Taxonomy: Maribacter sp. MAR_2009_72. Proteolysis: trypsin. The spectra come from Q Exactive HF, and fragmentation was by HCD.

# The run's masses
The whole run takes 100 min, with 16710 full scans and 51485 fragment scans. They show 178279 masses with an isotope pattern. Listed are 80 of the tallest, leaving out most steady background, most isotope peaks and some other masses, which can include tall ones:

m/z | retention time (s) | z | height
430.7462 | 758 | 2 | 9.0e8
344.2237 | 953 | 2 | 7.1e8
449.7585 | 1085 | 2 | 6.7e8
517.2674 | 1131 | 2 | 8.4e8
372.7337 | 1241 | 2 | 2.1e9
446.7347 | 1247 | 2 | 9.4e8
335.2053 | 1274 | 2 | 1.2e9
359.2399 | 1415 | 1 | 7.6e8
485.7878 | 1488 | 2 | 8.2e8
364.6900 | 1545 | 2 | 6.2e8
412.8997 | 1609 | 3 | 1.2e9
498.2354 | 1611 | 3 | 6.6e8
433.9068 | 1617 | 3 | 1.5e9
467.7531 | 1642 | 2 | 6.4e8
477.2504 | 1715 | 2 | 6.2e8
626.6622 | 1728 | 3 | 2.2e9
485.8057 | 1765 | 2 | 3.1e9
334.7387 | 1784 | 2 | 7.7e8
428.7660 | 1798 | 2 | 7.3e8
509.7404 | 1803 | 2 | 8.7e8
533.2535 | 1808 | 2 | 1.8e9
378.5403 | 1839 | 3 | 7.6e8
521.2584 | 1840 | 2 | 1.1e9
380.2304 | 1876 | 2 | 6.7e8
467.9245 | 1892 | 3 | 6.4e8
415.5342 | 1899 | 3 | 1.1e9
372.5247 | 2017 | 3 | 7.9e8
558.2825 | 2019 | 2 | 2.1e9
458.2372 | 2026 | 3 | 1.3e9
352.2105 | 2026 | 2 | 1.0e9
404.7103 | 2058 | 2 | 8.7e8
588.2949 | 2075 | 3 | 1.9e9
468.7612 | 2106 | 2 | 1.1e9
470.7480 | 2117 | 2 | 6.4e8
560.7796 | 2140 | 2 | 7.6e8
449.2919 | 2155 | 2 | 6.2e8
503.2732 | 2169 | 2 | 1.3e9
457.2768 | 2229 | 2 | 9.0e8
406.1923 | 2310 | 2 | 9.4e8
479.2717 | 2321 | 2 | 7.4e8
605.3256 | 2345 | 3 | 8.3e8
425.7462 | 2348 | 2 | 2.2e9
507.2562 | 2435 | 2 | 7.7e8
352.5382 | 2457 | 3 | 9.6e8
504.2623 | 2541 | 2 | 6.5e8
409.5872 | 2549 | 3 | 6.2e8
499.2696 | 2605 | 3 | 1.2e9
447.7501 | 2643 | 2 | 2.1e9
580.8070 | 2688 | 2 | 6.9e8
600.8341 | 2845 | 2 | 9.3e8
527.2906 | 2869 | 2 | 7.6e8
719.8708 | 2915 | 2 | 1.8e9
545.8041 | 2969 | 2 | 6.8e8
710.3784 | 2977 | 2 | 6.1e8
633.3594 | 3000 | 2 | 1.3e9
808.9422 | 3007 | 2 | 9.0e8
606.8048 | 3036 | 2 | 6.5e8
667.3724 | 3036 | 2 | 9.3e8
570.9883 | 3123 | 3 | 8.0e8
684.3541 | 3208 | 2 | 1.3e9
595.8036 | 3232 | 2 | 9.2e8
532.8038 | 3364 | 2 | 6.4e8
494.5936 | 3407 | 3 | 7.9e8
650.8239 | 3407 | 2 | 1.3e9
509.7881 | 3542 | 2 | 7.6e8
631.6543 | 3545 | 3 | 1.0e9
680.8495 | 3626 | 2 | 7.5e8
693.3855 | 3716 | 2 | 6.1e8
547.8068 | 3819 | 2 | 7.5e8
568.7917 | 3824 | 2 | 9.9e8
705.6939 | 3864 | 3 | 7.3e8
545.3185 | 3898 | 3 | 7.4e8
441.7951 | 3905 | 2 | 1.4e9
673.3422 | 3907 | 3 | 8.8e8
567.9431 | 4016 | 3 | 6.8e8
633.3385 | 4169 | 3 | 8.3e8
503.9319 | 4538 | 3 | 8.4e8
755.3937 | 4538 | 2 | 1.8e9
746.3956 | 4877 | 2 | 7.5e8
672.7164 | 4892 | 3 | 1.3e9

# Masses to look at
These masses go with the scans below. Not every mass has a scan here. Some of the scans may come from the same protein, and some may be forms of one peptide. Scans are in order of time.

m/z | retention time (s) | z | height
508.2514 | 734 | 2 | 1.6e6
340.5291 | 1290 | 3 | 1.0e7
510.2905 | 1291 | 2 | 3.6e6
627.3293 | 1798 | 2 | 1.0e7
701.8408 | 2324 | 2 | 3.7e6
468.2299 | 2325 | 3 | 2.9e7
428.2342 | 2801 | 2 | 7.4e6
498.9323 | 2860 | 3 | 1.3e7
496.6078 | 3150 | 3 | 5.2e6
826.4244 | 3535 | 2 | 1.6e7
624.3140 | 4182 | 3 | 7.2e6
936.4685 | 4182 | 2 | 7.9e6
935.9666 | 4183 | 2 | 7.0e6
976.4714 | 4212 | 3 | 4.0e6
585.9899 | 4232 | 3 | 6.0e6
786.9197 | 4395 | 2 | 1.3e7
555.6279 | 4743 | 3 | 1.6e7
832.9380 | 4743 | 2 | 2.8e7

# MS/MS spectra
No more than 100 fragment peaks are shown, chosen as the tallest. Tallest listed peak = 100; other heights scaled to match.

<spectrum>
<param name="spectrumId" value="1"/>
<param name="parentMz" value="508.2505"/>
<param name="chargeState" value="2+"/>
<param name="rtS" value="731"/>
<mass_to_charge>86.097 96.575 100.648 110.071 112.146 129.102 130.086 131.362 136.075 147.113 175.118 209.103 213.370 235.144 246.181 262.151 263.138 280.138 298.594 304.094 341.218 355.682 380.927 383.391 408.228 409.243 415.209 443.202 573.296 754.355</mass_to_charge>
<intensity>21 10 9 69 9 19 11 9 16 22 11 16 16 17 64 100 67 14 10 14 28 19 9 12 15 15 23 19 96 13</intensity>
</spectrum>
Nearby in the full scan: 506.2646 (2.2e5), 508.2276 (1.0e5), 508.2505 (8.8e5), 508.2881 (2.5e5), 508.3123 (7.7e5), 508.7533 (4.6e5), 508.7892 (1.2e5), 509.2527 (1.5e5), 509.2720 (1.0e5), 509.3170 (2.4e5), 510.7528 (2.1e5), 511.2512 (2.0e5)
Annotation:
110.07: H immonium
136.08: Y immonium
175.12: y(1)
209.10: int. AH
262.15: y(2)
280.14: int. AAH
355.68: y(6)^2+
415.21: a(4)
443.20: b(4)
573.30: y(5)
754.36: b(7)
Possible sequences:
- YAAHPVDSR [more likely than not, 65%]

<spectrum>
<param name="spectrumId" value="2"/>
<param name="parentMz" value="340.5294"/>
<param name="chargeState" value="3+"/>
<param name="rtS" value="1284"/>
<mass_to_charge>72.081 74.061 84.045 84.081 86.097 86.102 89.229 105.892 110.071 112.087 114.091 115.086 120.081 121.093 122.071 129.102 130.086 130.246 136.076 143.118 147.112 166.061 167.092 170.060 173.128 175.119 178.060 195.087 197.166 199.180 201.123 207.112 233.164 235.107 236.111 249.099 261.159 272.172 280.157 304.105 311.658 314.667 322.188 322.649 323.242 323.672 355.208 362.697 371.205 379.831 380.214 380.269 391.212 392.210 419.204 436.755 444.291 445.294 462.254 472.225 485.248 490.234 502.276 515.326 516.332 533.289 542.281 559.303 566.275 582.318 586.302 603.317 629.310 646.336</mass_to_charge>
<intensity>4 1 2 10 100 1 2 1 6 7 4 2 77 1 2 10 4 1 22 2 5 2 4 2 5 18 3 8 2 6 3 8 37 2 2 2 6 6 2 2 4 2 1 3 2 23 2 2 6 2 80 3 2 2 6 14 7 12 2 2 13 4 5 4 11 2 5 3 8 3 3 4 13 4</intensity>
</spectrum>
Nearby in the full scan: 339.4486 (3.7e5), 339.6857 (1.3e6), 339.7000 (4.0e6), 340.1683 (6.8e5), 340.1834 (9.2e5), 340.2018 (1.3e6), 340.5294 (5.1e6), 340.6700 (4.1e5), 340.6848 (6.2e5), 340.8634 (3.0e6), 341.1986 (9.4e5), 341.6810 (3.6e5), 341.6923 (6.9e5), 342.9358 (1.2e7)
Annotation:
86.10: L/I immonium
112.09: R-17 immonium
120.08: F immonium
173.13: int. IS-28
175.12: y(1)
201.12: int. IS
233.16: a(2)
261.16: b(2)
280.16: y(5)^2+
314.67: y(6)-18^2+
323.67: y(6)^2+
371.21: y(7)-18^2+
380.21: y(7)^2+
436.76: y(8)^2+
542.28: y(5)-17
559.30: y(5)
629.31: y(6)-17
646.34: y(6)
Possible sequences:
- FIISGGNRR [almost certain, 99%]
Source protein: a variant or close relative of CarboxypepD_reg-like domain-containing protein (SAMN05192545_0272, A0ABY0U045, Maribacter dokdonensis)

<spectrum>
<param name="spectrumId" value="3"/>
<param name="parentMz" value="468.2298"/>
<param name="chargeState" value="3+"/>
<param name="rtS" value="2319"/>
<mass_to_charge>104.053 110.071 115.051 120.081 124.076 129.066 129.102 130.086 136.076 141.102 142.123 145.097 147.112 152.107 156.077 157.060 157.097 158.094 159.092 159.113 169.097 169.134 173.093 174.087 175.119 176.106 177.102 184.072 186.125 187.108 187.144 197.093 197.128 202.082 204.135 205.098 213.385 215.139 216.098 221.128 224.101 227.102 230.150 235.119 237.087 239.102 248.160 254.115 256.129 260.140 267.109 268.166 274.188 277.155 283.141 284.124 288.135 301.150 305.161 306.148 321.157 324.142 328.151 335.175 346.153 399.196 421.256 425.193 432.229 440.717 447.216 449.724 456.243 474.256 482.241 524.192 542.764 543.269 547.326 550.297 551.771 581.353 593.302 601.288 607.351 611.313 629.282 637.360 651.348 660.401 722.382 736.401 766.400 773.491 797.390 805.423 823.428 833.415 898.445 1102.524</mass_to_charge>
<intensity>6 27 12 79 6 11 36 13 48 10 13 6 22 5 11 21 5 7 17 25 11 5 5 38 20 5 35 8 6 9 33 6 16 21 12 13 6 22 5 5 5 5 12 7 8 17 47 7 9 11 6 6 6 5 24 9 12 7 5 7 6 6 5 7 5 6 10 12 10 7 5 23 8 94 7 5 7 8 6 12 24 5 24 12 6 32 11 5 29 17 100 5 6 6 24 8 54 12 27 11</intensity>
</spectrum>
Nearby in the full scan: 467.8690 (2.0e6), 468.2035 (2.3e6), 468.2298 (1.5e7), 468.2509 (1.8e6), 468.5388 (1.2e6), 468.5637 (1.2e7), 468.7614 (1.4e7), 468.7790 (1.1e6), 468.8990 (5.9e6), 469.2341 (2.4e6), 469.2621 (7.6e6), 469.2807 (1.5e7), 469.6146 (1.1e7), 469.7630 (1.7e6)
Annotation:
110.07: H immonium
120.08: F immonium
129.10: y(1)-18
130.09: y(1)-17
147.11: y(1)
159.09: W immonium
174.09: a(2)
184.07: b(2)-18
202.08: b(2)
230.15: y(2)-18
248.16: y(2)
283.14: b(3)-18
284.12: b(3)-17
301.15: b(3)
328.15: int. PET
399.20: y(6)^2+
425.19: int. TWH
440.72: y(7)-18^2+
449.72: y(7)^2+
456.24: y(4)-18
474.26: y(4)
542.76: y(9)-18^2+
543.27: y(9)-18^2+ isotope
551.77: y(9)^2+
593.30: y(5)-18
611.31: y(5)
797.39: y(6)
898.45: y(7)
1102.52: y(9)
Possible sequences:
- NSVGFTWHPETK [almost certain, 99%]

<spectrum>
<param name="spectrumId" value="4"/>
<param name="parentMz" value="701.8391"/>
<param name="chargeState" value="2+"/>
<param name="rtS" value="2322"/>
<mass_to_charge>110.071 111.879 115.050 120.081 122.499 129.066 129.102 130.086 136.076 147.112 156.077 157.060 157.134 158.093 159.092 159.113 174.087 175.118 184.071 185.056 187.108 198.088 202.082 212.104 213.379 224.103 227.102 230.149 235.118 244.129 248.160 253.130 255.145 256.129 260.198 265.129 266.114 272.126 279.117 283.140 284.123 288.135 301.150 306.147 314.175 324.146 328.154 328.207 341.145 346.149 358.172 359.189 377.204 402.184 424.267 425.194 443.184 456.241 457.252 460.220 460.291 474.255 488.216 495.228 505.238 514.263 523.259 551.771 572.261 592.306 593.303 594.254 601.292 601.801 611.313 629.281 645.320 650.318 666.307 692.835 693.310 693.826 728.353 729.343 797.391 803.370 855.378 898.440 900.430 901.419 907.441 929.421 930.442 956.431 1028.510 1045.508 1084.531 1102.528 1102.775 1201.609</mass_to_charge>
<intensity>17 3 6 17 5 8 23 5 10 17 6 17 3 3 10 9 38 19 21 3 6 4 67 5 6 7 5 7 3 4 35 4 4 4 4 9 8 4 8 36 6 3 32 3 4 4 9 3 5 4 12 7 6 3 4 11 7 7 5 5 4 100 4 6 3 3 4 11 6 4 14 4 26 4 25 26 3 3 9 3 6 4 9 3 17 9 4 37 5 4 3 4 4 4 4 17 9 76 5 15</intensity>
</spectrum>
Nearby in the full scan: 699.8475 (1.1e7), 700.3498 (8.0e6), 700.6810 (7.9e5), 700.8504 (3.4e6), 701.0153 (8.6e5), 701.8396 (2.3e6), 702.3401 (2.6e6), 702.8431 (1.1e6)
Same neutral mass as scan 3, in a different charge state and at about the same time. The peaks in common include scan 3's y(1), y(2), y(4), y(5), y(6), y(7), y(9) and y(9)^2+.
Annotation:
110.07: H immonium
120.08: F immonium
129.10: y(1)-18
130.09: y(1)-17
147.11: y(1)
159.09: W immonium
159.11: int. SV-28
174.09: a(2)
184.07: b(2)-18
185.06: b(2)-17
187.11: int. SV
202.08: b(2)
227.10: int. PE
230.15: y(2)-18
235.12: int. HP
244.13: int. SVG
248.16: y(2)
283.14: b(3)-18
284.12: b(3)-17
288.14: int. TW
301.15: b(3)
306.15: int. GFT
324.15: int. WH
341.15: b(4)-17
358.17: b(4)
359.19: y(3)-18
377.20: y(3)
425.19: int. TWH
456.24: y(4)-18
474.26: y(4)
488.22: b(5)-17
505.24: b(5)
523.26: y(8)^2+
551.77: y(9)^2+
572.26: int. FTWH
593.30: y(5)-18
611.31: y(5)
692.84: precursor-18^2+
797.39: y(6)
898.44: y(7)
929.42: b(8)
1045.51: y(8)
1084.53: y(9)-18
1102.53: y(9)
1201.61: y(10)
Possible sequences:
- NSVGFTWHPETK [almost certain, 99%]

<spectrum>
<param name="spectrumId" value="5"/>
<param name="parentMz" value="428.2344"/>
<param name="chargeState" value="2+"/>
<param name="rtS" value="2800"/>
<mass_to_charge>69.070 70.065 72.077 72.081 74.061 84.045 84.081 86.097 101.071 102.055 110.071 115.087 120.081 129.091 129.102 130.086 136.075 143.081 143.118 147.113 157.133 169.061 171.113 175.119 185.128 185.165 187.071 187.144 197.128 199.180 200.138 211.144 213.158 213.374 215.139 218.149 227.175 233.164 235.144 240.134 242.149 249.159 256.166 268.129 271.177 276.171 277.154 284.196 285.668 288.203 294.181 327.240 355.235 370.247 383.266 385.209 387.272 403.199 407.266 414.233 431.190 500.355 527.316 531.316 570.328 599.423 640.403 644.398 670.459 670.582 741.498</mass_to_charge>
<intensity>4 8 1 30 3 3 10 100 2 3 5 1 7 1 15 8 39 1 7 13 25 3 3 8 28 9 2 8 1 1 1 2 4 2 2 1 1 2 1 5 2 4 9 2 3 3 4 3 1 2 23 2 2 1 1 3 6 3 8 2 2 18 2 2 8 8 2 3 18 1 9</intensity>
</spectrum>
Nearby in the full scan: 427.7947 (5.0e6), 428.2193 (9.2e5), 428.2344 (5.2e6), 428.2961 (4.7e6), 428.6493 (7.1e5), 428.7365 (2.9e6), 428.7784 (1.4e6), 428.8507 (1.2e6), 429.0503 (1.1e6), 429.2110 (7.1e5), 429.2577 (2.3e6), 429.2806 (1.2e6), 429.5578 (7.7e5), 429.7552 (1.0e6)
Annotation:
72.08: V immonium
84.05: E-18 immonium
84.08: K-17 immonium
86.10: L/I immonium
102.06: a(1)
120.08: F immonium
129.10: y(1)-18
130.09: y(1)-17
136.08: Y immonium
147.11: y(1)
169.06: b(2)-18
187.07: b(2)
268.13: b(3)-18
276.17: y(2)-18
277.15: y(2)-17
285.67: y(4)^2+
294.18: y(2)
407.27: y(3)
431.19: b(4)-18
570.33: y(4)
Possible sequences:
- EGVYIFK [more likely than not, 80%]
Another precursor seems to contribute: IAAVLVLR, charge 2, m/z 427.79; its peaks: y(1) 175.12, b(2) 185.13, b(3) 256.17, y(2) 288.20, b(4) 355.24, y(3) 387.27, y(4) 500.36, y(5) 599.42, y(6) 670.46, y(7) 741.50

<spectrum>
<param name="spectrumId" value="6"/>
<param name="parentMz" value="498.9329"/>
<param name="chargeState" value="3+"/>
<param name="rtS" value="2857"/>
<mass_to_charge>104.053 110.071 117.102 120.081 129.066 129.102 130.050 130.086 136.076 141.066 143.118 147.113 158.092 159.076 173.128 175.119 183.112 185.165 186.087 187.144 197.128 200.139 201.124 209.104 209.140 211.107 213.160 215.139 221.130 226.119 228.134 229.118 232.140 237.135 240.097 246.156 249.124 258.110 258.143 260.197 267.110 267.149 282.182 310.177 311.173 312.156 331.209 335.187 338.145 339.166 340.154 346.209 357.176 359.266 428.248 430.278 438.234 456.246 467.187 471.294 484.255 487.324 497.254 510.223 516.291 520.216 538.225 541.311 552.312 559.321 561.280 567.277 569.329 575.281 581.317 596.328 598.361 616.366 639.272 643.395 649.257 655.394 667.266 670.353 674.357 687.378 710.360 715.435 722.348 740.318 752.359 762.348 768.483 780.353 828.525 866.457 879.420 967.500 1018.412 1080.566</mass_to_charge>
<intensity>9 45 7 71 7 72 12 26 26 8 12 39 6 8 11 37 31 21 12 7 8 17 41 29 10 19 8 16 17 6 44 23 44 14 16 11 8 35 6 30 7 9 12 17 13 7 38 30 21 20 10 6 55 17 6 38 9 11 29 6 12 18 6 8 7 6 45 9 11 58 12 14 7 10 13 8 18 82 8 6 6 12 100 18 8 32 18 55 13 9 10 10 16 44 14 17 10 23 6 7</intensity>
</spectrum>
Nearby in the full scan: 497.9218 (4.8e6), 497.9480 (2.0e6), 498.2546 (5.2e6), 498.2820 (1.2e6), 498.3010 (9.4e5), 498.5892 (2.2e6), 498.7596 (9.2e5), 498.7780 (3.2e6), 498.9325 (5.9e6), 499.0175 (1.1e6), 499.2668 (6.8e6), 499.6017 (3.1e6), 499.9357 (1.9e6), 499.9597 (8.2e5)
Annotation:
110.07: H immonium
129.10: y(1)-18
130.09: y(1)-17
147.11: y(1)
209.10: b(2)
260.20: y(2)
338.15: b(3)
339.17: int. VEQ-18
357.18: int. VEQ
359.27: y(3)
456.25: int. VEQV
467.19: b(4)
487.32: y(4)
520.22: b(5)-18
538.23: b(5)
598.36: y(5)-18
616.37: y(5)
639.27: a(6)
649.26: b(6)-18
667.27: b(6)
715.44: y(6)
752.36: a(7)
762.35: b(7)-18
780.35: b(7)
828.53: y(7)
879.42: b(8)
Possible sequences:
- AHEEAELVEQVIK [almost certain, 99%]

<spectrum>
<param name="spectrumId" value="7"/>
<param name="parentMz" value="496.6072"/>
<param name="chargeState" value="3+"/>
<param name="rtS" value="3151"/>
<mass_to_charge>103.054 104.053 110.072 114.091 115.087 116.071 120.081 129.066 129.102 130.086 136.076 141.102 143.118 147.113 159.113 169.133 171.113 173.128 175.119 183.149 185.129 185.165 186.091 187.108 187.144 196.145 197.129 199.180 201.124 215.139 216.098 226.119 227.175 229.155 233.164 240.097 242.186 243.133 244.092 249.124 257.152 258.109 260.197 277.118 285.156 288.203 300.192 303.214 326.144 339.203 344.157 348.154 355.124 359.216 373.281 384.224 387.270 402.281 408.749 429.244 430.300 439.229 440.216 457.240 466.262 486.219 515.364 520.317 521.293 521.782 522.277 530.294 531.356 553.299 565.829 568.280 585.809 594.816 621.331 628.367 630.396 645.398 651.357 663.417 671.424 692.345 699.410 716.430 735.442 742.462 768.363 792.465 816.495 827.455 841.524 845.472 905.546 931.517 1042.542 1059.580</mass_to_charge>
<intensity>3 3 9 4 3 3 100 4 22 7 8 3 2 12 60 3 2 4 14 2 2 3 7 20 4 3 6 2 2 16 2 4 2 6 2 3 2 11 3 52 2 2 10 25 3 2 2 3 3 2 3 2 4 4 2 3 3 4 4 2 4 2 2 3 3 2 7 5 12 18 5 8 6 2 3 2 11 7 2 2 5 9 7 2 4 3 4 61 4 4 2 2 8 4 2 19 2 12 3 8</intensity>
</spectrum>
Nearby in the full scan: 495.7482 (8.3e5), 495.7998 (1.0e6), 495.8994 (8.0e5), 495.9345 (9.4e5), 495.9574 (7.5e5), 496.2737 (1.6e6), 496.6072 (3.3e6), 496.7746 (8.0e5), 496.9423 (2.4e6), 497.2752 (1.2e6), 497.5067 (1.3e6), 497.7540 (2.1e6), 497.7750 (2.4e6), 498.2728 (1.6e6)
Annotation:
159.11: a(2)
175.12: y(1)
187.11: b(2)
300.19: b(3)
303.21: y(2)
359.22: y(6)^2+
402.28: y(3)
408.75: y(7)^2+
466.26: y(8)^2+
486.22: int. LEQD
515.36: y(4)
521.29: y(9)-18^2+
521.78: y(9)-17^2+
530.29: y(9)^2+
585.81: y(10)-18^2+
594.82: y(10)^2+
630.40: y(5)
651.36: y(11)^2+
699.41: y(6)-18
816.50: y(7)
931.52: y(8)
1042.54: y(9)-17
1059.58: y(9)
Possible sequences:
- SVLEQDVSDLVKR [almost certain, 99%]

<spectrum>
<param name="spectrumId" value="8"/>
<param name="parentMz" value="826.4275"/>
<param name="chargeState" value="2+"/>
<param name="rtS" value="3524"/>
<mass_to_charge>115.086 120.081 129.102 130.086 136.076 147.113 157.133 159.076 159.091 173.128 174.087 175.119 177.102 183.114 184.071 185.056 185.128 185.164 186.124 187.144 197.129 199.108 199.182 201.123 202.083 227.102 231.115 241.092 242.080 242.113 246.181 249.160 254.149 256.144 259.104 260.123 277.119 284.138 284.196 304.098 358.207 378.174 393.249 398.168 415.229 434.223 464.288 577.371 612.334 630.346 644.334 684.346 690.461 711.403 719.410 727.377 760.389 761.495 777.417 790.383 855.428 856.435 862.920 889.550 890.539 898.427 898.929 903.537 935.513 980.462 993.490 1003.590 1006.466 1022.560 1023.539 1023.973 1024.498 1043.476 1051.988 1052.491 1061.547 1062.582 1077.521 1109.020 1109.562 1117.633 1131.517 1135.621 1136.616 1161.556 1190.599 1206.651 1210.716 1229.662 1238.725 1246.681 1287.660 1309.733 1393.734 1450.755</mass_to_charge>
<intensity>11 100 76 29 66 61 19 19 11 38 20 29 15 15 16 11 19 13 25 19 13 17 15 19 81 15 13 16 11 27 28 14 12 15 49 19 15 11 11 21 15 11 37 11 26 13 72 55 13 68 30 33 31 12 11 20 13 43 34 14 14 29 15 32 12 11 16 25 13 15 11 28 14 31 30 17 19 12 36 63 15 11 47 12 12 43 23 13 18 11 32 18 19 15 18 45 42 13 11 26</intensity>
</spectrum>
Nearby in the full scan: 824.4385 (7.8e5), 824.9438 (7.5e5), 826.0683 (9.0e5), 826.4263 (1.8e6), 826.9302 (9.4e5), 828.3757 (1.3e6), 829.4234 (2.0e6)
Annotation:
120.08: F immonium
129.10: y(1)-18
130.09: y(1)-17
147.11: y(1)
174.09: a(2)
184.07: b(2)-18
185.06: b(2)-17
202.08: b(2)
241.09: b(3)-18
242.08: b(3)-17
246.18: y(2)
259.10: b(3)
393.25: y(3)
464.29: y(4)
577.37: y(5)
690.46: y(6)
760.39: y(14)-18^2+
761.50: y(7)
889.55: y(8)
1003.59: y(9)
1117.63: y(10)
1229.66: y(11)-17
1246.68: y(11)
1393.73: y(12)
1450.76: y(13)
Possible sequences:
- NSGFENNQAIIAFVK [almost certain, 99%]
Source protein: CarboxypepD_reg-like domain-containing protein (SAMN05192545_0272, A0ABY0U045, Maribacter dokdonensis)

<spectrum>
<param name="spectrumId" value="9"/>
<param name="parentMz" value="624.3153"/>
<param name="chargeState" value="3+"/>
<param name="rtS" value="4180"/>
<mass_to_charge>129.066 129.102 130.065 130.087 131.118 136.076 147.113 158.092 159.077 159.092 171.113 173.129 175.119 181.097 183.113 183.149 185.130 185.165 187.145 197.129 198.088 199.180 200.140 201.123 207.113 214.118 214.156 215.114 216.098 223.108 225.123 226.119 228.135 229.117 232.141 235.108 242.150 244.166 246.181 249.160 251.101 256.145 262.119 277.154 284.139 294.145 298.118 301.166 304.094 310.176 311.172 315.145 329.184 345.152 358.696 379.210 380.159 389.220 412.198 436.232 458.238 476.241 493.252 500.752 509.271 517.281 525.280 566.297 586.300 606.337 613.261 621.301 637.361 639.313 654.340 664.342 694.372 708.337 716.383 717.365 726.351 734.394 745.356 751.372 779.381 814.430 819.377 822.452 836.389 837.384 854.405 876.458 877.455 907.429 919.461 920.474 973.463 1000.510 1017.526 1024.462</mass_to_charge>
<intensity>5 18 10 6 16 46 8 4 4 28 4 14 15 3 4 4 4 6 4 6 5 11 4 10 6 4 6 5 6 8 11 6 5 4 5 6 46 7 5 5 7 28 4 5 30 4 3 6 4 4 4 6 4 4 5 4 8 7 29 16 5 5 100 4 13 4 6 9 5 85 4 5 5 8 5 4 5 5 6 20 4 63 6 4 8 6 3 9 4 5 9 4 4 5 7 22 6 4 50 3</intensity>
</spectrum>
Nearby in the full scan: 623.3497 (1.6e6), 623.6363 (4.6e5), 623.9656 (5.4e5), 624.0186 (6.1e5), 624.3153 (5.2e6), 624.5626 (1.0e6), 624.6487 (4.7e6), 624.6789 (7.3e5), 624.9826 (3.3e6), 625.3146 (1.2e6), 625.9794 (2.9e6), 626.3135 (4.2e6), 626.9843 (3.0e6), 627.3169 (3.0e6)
Annotation:
136.08: Y immonium
158.09: y(1)-17
159.09: W immonium
171.11: int. LG
175.12: y(1)
198.09: int. SQ-18
207.11: int. FS-28
214.16: a(2)
215.11: y(2)-17
216.10: int. SQ
223.11: int. SY-28
225.12: b(2)-17
226.12: int. QP
228.14: int. LGG
232.14: y(2)
235.11: int. FS
242.15: b(2)
251.10: int. SY
256.15: int. PW-28
262.12: int. GGF
284.14: int. PW
315.15: int. WQ
379.21: y(3)
389.22: b(3)
412.20: int. QPW
436.23: y(4)
458.24: b(4)-18
493.25: y(5)
500.75: y(9)-17^2+
509.27: y(9)^2+
525.28: int. PWQL
606.34: y(6)
621.30: b(5)-18
639.31: b(5)
708.34: b(6)-18
717.37: y(7)-17
726.35: b(6)
734.39: y(7)
836.39: b(7)-18
837.38: b(7)-17
854.41: b(7)
920.47: y(8)
1000.51: y(9)-17
1017.53: y(9)
Possible sequences:
- LQFSYSQPWQLGGFGR [almost certain, 99%]
Source protein: CarboxypepD_reg-like domain-containing protein (SAMN05192545_0272, A0ABY0U045, Maribacter dokdonensis)

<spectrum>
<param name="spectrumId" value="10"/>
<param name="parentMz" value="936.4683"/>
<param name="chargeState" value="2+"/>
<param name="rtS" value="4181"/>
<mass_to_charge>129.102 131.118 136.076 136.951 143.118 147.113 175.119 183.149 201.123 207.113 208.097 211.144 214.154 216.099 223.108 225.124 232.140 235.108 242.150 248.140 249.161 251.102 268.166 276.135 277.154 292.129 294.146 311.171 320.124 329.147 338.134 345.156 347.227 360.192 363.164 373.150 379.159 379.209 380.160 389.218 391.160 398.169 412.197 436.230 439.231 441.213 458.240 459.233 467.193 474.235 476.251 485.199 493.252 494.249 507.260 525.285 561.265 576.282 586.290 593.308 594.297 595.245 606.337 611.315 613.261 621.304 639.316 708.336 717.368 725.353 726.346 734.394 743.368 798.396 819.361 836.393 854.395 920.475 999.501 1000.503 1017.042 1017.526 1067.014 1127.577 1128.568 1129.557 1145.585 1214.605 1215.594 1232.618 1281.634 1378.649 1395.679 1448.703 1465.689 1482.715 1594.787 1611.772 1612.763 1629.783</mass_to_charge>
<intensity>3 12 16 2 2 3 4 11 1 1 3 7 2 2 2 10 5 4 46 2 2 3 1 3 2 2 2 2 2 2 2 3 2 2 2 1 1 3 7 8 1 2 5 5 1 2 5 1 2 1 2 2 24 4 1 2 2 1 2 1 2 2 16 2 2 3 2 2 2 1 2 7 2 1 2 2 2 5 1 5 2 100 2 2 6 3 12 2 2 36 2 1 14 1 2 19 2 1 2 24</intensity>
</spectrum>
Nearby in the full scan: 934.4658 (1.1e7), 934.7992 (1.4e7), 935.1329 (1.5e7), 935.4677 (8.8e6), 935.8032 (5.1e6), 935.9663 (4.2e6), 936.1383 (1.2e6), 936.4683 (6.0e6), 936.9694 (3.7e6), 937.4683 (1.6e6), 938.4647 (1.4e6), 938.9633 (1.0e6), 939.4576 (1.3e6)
Annotation:
136.08: Y immonium
175.12: y(1)
207.11: int. FS-28
214.15: a(2)
216.10: int. SQ
223.11: int. SY-28
225.12: b(2)-17
232.14: y(2)
235.11: int. FS
242.15: b(2)
248.14: int. QF-28
251.10: int. SY
276.14: int. QF
320.12: int. SYS-18
338.13: int. SYS
345.16: int. QFS-18
363.16: int. QFS
379.16: int. YSQ
379.21: y(3)
380.16: int. FSY-18
389.22: b(3)
398.17: int. FSY
412.20: int. QPW
436.23: y(4)
458.24: b(4)-18
476.25: b(4)
493.25: y(5)
525.29: int. PWQL
606.34: y(6)
611.32: a(5)
621.30: b(5)-18
639.32: b(5)
708.34: b(6)-18
717.37: y(7)-17
726.35: b(6)
734.39: y(7)
836.39: b(7)-18
920.48: y(8)
1000.50: y(9)-17
1017.53: y(9)
1128.57: y(10)-17
1145.59: y(10)
1214.61: y(11)-18
1215.59: y(11)-17
1232.62: y(11)
1378.65: y(12)-17
1395.68: y(12)
1465.69: y(13)-17
1482.72: y(13)
1611.77: y(14)-18
1612.76: y(14)-17
1629.78: y(14)
Possible sequences:
- LQFSYSQPWQLGGFGR as its M+1 isotope [almost certain, 99%]
Source protein: CarboxypepD_reg-like domain-containing protein (SAMN05192545_0272, A0ABY0U045, Maribacter dokdonensis)

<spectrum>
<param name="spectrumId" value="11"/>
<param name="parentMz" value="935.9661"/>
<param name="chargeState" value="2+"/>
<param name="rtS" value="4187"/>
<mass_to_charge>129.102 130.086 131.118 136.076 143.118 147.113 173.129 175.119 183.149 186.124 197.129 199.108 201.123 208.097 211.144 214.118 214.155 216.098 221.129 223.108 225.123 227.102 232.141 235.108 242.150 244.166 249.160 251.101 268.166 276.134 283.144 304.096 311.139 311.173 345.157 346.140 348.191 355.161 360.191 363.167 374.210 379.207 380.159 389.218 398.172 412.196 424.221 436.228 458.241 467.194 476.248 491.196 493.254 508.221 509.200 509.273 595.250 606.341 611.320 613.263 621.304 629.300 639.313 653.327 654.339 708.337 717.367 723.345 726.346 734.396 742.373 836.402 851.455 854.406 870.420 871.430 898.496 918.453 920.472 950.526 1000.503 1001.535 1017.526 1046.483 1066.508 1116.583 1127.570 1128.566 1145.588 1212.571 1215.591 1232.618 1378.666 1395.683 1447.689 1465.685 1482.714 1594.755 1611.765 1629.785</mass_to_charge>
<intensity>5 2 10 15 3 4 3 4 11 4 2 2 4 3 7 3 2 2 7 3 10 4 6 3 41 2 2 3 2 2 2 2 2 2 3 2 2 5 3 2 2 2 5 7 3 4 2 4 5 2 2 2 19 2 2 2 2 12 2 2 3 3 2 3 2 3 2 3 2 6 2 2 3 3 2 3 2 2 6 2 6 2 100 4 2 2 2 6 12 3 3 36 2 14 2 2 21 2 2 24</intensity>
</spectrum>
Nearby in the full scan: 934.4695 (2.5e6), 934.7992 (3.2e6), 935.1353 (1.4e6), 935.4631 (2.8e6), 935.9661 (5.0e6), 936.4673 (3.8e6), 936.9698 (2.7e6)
The same neutral mass as scan 9, in a different charge state and at about the same time. Recurring here: that scan's y(3), y(4), y(5), y(6), y(7), y(8), y(9) and y(9)^2+.
Annotation:
136.08: Y immonium
175.12: y(1)
214.16: a(2)
216.10: int. SQ
223.11: int. SY-28
225.12: b(2)-17
232.14: y(2)
235.11: int. FS
242.15: b(2)
251.10: int. SY
276.13: int. QF
345.16: int. QFS-18
363.17: int. QFS
379.21: y(3)
380.16: int. FSY-18
389.22: b(3)
398.17: int. FSY
412.20: int. QPW
436.23: y(4)
458.24: b(4)-18
476.25: b(4)
493.25: y(5)
509.27: y(9)^2+
606.34: y(6)
611.32: a(5)
621.30: b(5)-18
639.31: b(5)
708.34: b(6)-18
717.37: y(7)-17
726.35: b(6)
734.40: y(7)
836.40: b(7)-18
854.41: b(7)
870.42: y(15)-18^2+
920.47: y(8)
1000.50: y(9)-17
1017.53: y(9)
1128.57: y(10)-17
1145.59: y(10)
1215.59: y(11)-17
1232.62: y(11)
1395.68: y(12)
1465.69: y(13)-17
1482.71: y(13)
1611.77: y(14)-18
1629.79: y(14)
Possible sequences:
- LQFSYSQPWQLGGFGR [almost certain, 99%]
Source protein: CarboxypepD_reg-like domain-containing protein (SAMN05192545_0272, A0ABY0U045, Maribacter dokdonensis)

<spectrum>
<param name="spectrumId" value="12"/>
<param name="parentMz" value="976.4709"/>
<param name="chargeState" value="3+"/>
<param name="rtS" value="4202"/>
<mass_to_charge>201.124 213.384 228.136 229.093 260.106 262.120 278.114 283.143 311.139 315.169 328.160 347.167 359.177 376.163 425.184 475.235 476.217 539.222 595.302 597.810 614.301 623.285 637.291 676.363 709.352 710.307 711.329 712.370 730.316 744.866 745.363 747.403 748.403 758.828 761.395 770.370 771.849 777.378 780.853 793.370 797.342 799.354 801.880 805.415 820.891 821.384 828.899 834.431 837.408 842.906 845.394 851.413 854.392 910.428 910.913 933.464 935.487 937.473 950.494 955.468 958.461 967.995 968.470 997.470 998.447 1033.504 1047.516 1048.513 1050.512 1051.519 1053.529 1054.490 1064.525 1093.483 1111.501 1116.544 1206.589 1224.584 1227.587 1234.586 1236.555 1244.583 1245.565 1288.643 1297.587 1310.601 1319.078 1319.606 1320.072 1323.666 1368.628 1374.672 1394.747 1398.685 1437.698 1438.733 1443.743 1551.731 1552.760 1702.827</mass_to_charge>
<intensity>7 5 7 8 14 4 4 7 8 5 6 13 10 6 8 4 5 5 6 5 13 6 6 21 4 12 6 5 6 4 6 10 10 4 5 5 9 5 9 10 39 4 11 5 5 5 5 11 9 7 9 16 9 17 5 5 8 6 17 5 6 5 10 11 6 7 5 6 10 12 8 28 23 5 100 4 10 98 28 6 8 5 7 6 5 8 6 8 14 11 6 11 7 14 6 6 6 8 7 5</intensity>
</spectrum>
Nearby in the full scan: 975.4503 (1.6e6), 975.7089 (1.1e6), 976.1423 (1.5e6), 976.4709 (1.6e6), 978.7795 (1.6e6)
Annotation:
201.12: int. SI
228.14: int. QV
229.09: int. NN
260.11: b(2)
262.12: int. FN
278.11: int. NY
283.14: int. YF-28
311.14: int. YF
315.17: int. LGGS
328.16: int. NNV
347.17: y(3)
359.18: b(3)
376.16: int. FNN
425.18: int. NYF
476.22: y(4)
539.22: int. NYFN
595.30: b(5)
614.30: b(10)^2+
623.29: y(5)
709.35: b(6)
710.31: y(6)
744.87: b(12)^2+
745.36: b(12)^2+ isotope
793.37: b(13)-17^2+
797.34: y(7)
801.88: b(13)^2+
837.41: b(7)
842.91: b(14)-17^2+
851.41: b(14)^2+
910.43: y(8)
933.46: b(8)-17
950.49: b(8)
997.47: y(9)
1047.52: b(9)-17
1048.51: b(9)-17 isotope
1054.49: y(10)
1064.53: b(9)
1093.48: y(11)-18
1111.50: y(11)
1206.59: y(12)-18
1224.58: y(12)
1227.59: b(10)
1234.59: y(22)^2+
1323.67: y(13)
1374.67: b(11)
1437.70: y(14)
1551.73: y(15)
Possible sequences:
- MQVVHNQLNYFNNVLGGSISSFEGDR as its M+2 isotope [almost certain, 99%]

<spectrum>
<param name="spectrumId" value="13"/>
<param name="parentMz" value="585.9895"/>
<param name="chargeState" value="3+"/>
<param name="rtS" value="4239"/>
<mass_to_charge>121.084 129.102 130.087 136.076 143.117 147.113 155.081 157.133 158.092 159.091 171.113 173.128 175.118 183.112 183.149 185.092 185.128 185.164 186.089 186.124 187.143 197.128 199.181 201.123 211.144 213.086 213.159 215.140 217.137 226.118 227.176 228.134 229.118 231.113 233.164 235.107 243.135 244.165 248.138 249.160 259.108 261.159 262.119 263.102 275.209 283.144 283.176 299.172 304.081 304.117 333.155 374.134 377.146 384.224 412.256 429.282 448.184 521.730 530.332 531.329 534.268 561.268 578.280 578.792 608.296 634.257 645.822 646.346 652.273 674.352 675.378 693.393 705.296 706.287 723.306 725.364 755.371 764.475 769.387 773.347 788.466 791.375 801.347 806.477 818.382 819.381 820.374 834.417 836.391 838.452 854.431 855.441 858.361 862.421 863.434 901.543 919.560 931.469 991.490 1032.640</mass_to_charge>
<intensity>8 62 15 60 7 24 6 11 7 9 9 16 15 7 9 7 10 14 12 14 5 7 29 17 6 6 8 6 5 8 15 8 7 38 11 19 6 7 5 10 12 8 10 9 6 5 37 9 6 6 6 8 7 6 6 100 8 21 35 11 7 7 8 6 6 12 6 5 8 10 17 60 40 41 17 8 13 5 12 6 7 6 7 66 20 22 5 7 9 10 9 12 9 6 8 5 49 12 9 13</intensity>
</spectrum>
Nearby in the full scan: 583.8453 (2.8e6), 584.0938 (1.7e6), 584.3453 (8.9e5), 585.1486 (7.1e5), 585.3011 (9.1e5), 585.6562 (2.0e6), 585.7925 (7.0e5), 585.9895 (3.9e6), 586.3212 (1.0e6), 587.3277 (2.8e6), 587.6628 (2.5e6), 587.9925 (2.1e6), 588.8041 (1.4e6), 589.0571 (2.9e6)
Annotation:
129.10: y(1)-18
130.09: y(1)-17
136.08: Y immonium
147.11: y(1)
155.08: int. PG
157.13: int. AL-28
158.09: int. NA-28
185.13: int. AL
186.09: int. NA
186.12: int. GK
199.18: int. LL-28
227.18: int. LL
235.11: int. FD-28
248.14: a(2)
259.11: b(2)-17
262.12: int. FN
263.10: int. FD
275.21: y(2)
283.18: int. PGK
299.17: int. NAL
333.16: int. FNA
374.13: b(3)-17
377.15: int. DFN
384.22: int. TPGK
412.26: y(4)-17
429.28: y(4)
448.18: int. DFNA
530.33: y(5)
634.26: b(5)-18
652.27: b(5)
675.38: y(6)-18
693.39: y(6)
705.30: b(6)-18
706.29: b(6)-17
723.31: b(6)
788.47: y(7)-18
806.48: y(7)
818.38: b(7)-18
819.38: b(7)-18 isotope
836.39: b(7)
901.54: y(8)-18
919.56: y(8)
931.47: b(8)-18
1032.64: y(9)
Possible sequences:
- QFDFNALLLYTPGKK as its M+1 isotope [almost certain, 99%]
Source protein: CarboxypepD_reg-like domain-containing protein (SAMN05192545_0272, A0ABY0U045, Maribacter dokdonensis)

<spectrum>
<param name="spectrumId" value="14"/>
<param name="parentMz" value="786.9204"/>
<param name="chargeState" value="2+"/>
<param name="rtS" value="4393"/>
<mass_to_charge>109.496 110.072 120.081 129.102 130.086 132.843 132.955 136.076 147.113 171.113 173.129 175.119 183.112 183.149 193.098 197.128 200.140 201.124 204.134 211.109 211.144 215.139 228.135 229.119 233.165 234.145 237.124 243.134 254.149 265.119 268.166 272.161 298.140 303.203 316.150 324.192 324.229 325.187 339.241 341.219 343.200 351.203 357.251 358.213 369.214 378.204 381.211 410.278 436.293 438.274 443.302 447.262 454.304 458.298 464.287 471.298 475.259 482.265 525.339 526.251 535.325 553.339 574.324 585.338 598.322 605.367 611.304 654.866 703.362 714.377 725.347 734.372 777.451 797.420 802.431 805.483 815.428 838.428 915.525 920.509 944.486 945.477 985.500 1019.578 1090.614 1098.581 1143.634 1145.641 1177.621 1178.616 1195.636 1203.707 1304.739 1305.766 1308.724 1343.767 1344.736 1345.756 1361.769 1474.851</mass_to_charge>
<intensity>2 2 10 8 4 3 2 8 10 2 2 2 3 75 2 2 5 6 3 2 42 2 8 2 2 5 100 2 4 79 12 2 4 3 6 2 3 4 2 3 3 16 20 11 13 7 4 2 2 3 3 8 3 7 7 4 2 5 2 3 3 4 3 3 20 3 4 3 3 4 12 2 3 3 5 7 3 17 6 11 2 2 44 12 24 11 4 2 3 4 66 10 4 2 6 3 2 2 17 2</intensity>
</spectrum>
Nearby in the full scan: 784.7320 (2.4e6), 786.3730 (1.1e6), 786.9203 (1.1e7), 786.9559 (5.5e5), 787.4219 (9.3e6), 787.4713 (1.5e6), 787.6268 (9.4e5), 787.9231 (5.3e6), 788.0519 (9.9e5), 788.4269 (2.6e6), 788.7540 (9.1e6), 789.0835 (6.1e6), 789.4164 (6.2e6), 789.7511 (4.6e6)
Annotation:
120.08: F immonium
129.10: y(1)-18
130.09: y(1)-17
136.08: Y immonium
147.11: y(1)
183.15: int. LP-28
200.14: int. LN-28
211.14: int. LP
228.14: int. LN
234.15: y(2)
237.12: a(2)
265.12: b(2)
324.23: int. LPI
358.21: int. PIF
378.20: b(3)
381.21: y(3)
447.26: a(4)
471.30: int. LPIF
475.26: b(4)
482.27: y(4)
585.34: int. PIFLN
598.32: y(10)^2+
611.30: y(5)
654.87: y(11)^2+
725.35: y(6)
838.43: y(7)
985.50: y(8)
1098.58: y(9)
1177.62: y(10)-18
1178.62: y(10)-17
1195.64: y(10)
1308.72: y(11)
Possible sequences:
- TYLPIFLNETFSK [almost certain, 99%]
Source protein: CarboxypepD_reg-like domain-containing protein (SAMN05192545_0272, A0ABY0U045, Maribacter dokdonensis)

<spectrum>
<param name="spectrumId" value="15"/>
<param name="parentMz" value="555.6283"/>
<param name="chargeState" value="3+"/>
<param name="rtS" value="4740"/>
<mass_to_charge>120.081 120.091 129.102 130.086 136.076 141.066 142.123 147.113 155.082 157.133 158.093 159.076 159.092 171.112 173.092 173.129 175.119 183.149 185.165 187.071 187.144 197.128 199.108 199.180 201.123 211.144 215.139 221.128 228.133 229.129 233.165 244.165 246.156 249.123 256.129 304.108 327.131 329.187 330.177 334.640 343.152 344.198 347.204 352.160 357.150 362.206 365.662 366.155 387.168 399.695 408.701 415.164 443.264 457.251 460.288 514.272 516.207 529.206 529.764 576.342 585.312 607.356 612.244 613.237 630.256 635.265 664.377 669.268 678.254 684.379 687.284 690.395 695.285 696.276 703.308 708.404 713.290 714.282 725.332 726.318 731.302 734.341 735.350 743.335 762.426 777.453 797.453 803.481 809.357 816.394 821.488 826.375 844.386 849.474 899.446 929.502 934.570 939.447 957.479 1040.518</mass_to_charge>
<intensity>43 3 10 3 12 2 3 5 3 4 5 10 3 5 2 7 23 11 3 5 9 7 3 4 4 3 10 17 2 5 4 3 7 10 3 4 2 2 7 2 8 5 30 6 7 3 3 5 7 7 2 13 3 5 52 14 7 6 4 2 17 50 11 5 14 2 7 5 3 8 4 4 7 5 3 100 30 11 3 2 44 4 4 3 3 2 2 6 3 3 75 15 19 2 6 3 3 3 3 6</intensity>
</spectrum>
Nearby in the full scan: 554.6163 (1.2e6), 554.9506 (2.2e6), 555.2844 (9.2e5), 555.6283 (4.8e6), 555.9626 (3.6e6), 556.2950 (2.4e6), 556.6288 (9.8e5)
Annotation:
120.08: F immonium
155.08: int. PG
158.09: y(1)-17
171.11: a(2)
173.09: int. TA
175.12: y(1)
187.14: int. TI-28
197.13: int. TI-18
199.11: b(2)
215.14: int. TI
221.13: int. TF-28
228.13: a(3)
229.13: y(2)-17
246.16: y(2)
249.12: int. TF
256.13: b(3)
330.18: y(3)-17
344.20: int. ITF-18
347.20: y(3)
362.21: int. ITF
387.17: b(4)
415.16: int. PGME
443.26: y(4)-17
460.29: y(4)
516.21: b(5)
529.21: int. PGMEN
607.36: y(5)
612.24: b(6)-18
630.26: b(6)
690.40: y(6)-18
703.31: a(7)
708.40: y(6)
713.29: b(7)-18
714.28: b(7)-17
731.30: b(7)
803.48: y(7)-18
816.39: a(8)
821.49: y(7)
826.38: b(8)-18
844.39: b(8)
934.57: y(8)
957.48: b(9)
Possible sequences:
- TPGMENTIITFLTAR [almost certain, 98%]

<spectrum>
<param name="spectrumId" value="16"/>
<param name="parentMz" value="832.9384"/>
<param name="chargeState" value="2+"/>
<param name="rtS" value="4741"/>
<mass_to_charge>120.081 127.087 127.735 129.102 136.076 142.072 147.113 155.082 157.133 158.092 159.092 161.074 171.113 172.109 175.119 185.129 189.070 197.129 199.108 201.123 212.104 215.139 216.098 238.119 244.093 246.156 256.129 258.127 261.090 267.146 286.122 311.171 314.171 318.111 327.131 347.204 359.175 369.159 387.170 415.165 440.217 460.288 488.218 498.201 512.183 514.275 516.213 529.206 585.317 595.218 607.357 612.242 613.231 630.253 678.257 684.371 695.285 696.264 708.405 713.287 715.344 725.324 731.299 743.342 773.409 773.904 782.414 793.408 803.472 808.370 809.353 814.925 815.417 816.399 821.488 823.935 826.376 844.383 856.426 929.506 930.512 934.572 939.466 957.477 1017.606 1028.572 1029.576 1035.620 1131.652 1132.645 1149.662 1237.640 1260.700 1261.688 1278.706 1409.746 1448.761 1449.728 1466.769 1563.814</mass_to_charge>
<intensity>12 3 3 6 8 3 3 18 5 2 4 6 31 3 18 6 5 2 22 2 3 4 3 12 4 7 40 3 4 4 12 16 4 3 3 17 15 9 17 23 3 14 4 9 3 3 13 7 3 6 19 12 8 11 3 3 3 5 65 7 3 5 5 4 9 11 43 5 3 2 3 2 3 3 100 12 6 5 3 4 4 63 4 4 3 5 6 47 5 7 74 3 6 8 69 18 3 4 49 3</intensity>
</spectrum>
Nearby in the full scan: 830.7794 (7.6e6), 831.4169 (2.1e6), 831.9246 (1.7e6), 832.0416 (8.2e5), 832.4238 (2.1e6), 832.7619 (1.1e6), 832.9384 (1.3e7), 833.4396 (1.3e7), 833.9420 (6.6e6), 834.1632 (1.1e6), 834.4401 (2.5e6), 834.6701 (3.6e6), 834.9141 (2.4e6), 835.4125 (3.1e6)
Same neutral mass as scan 15, at another charge and at about the same time. The peaks in common include that scan's y(1), y(2), y(3), y(4), y(5), y(6), y(7) and y(8).
Annotation:
120.08: F immonium
127.09: int. PG-28
155.08: int. PG
158.09: y(1)-17
161.07: int. GM-28
171.11: a(2)
175.12: y(1)
189.07: int. GM
197.13: int. TI-18
199.11: b(2)
215.14: int. TI
216.10: int. NT
238.12: b(3)-18
244.09: int. EN
246.16: y(2)
256.13: b(3)
261.09: int. ME
286.12: int. PGM
318.11: int. GME
347.20: y(3)
359.18: a(4)
369.16: b(4)-18
387.17: b(4)
415.17: int. PGME
460.29: y(4)
488.22: a(5)
498.20: b(5)-18
516.21: b(5)
529.21: int. PGMEN
607.36: y(5)
612.24: b(6)-18
613.23: b(6)-17
630.25: b(6)
708.41: y(6)
713.29: b(7)-18
731.30: b(7)
773.41: y(14)-18^2+
773.90: y(14)-17^2+
782.41: y(14)^2+
803.47: y(7)-18
821.49: y(7)
823.94: precursor-18^2+
826.38: b(8)-18
844.38: b(8)
934.57: y(8)
939.47: b(9)-18
957.48: b(9)
1017.61: y(9)-18
1035.62: y(9)
1131.65: y(10)-18
1132.65: y(10)-17
1149.66: y(10)
1260.70: y(11)-18
1261.69: y(11)-17
1278.71: y(11)
1409.75: y(12)
1448.76: y(13)-18
1449.73: y(13)-17
1466.77: y(13)
1563.81: y(14)
Possible sequences:
- TPGMENTIITFLTAR [almost certain, 99%]

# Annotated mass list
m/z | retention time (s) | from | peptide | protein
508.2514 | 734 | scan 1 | YAAHPVDSR (uncertain) | -
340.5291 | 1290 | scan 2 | FIISGGNRR | a variant or close relative of CarboxypepD_reg-like domain-containing protein (A0ABY0U045)
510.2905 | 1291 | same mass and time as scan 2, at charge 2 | FIISGGNRR | a variant or close relative of CarboxypepD_reg-like domain-containing protein (A0ABY0U045)
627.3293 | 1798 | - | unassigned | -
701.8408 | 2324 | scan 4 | NSVGFTWHPETK | -
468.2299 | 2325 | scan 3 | NSVGFTWHPETK | -
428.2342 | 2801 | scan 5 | EGVYIFK (uncertain) | -
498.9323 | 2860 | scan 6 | AHEEAELVEQVIK | -
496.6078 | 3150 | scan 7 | SVLEQDVSDLVKR | -
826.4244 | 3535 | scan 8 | NSGFENNQAIIAFVK | CarboxypepD_reg-like domain-containing protein (A0ABY0U045)
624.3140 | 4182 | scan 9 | LQFSYSQPWQLGGFGR | CarboxypepD_reg-like domain-containing protein (A0ABY0U045)
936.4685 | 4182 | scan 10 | LQFSYSQPWQLGGFGR as its M+1 isotope | CarboxypepD_reg-like domain-containing protein (A0ABY0U045)
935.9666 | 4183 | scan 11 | LQFSYSQPWQLGGFGR | CarboxypepD_reg-like domain-containing protein (A0ABY0U045)
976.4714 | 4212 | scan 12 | MQVVHNQLNYFNNVLGGSISSFEGDR as its M+2 isotope | -
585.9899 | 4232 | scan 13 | QFDFNALLLYTPGKK as its M+1 isotope | CarboxypepD_reg-like domain-containing protein (A0ABY0U045)
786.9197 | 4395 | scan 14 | TYLPIFLNETFSK | CarboxypepD_reg-like domain-containing protein (A0ABY0U045)
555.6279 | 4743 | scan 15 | TPGMENTIITFLTAR | -
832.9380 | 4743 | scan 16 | TPGMENTIITFLTAR | -

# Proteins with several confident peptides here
- Scans 2, 8, 9, 10, 11, 13 and 14: 5 peptides of CarboxypepD_reg-like domain-containing protein (SAMN05192545_0272, A0ABY0U045, Maribacter dokdonensis) or of its close relatives.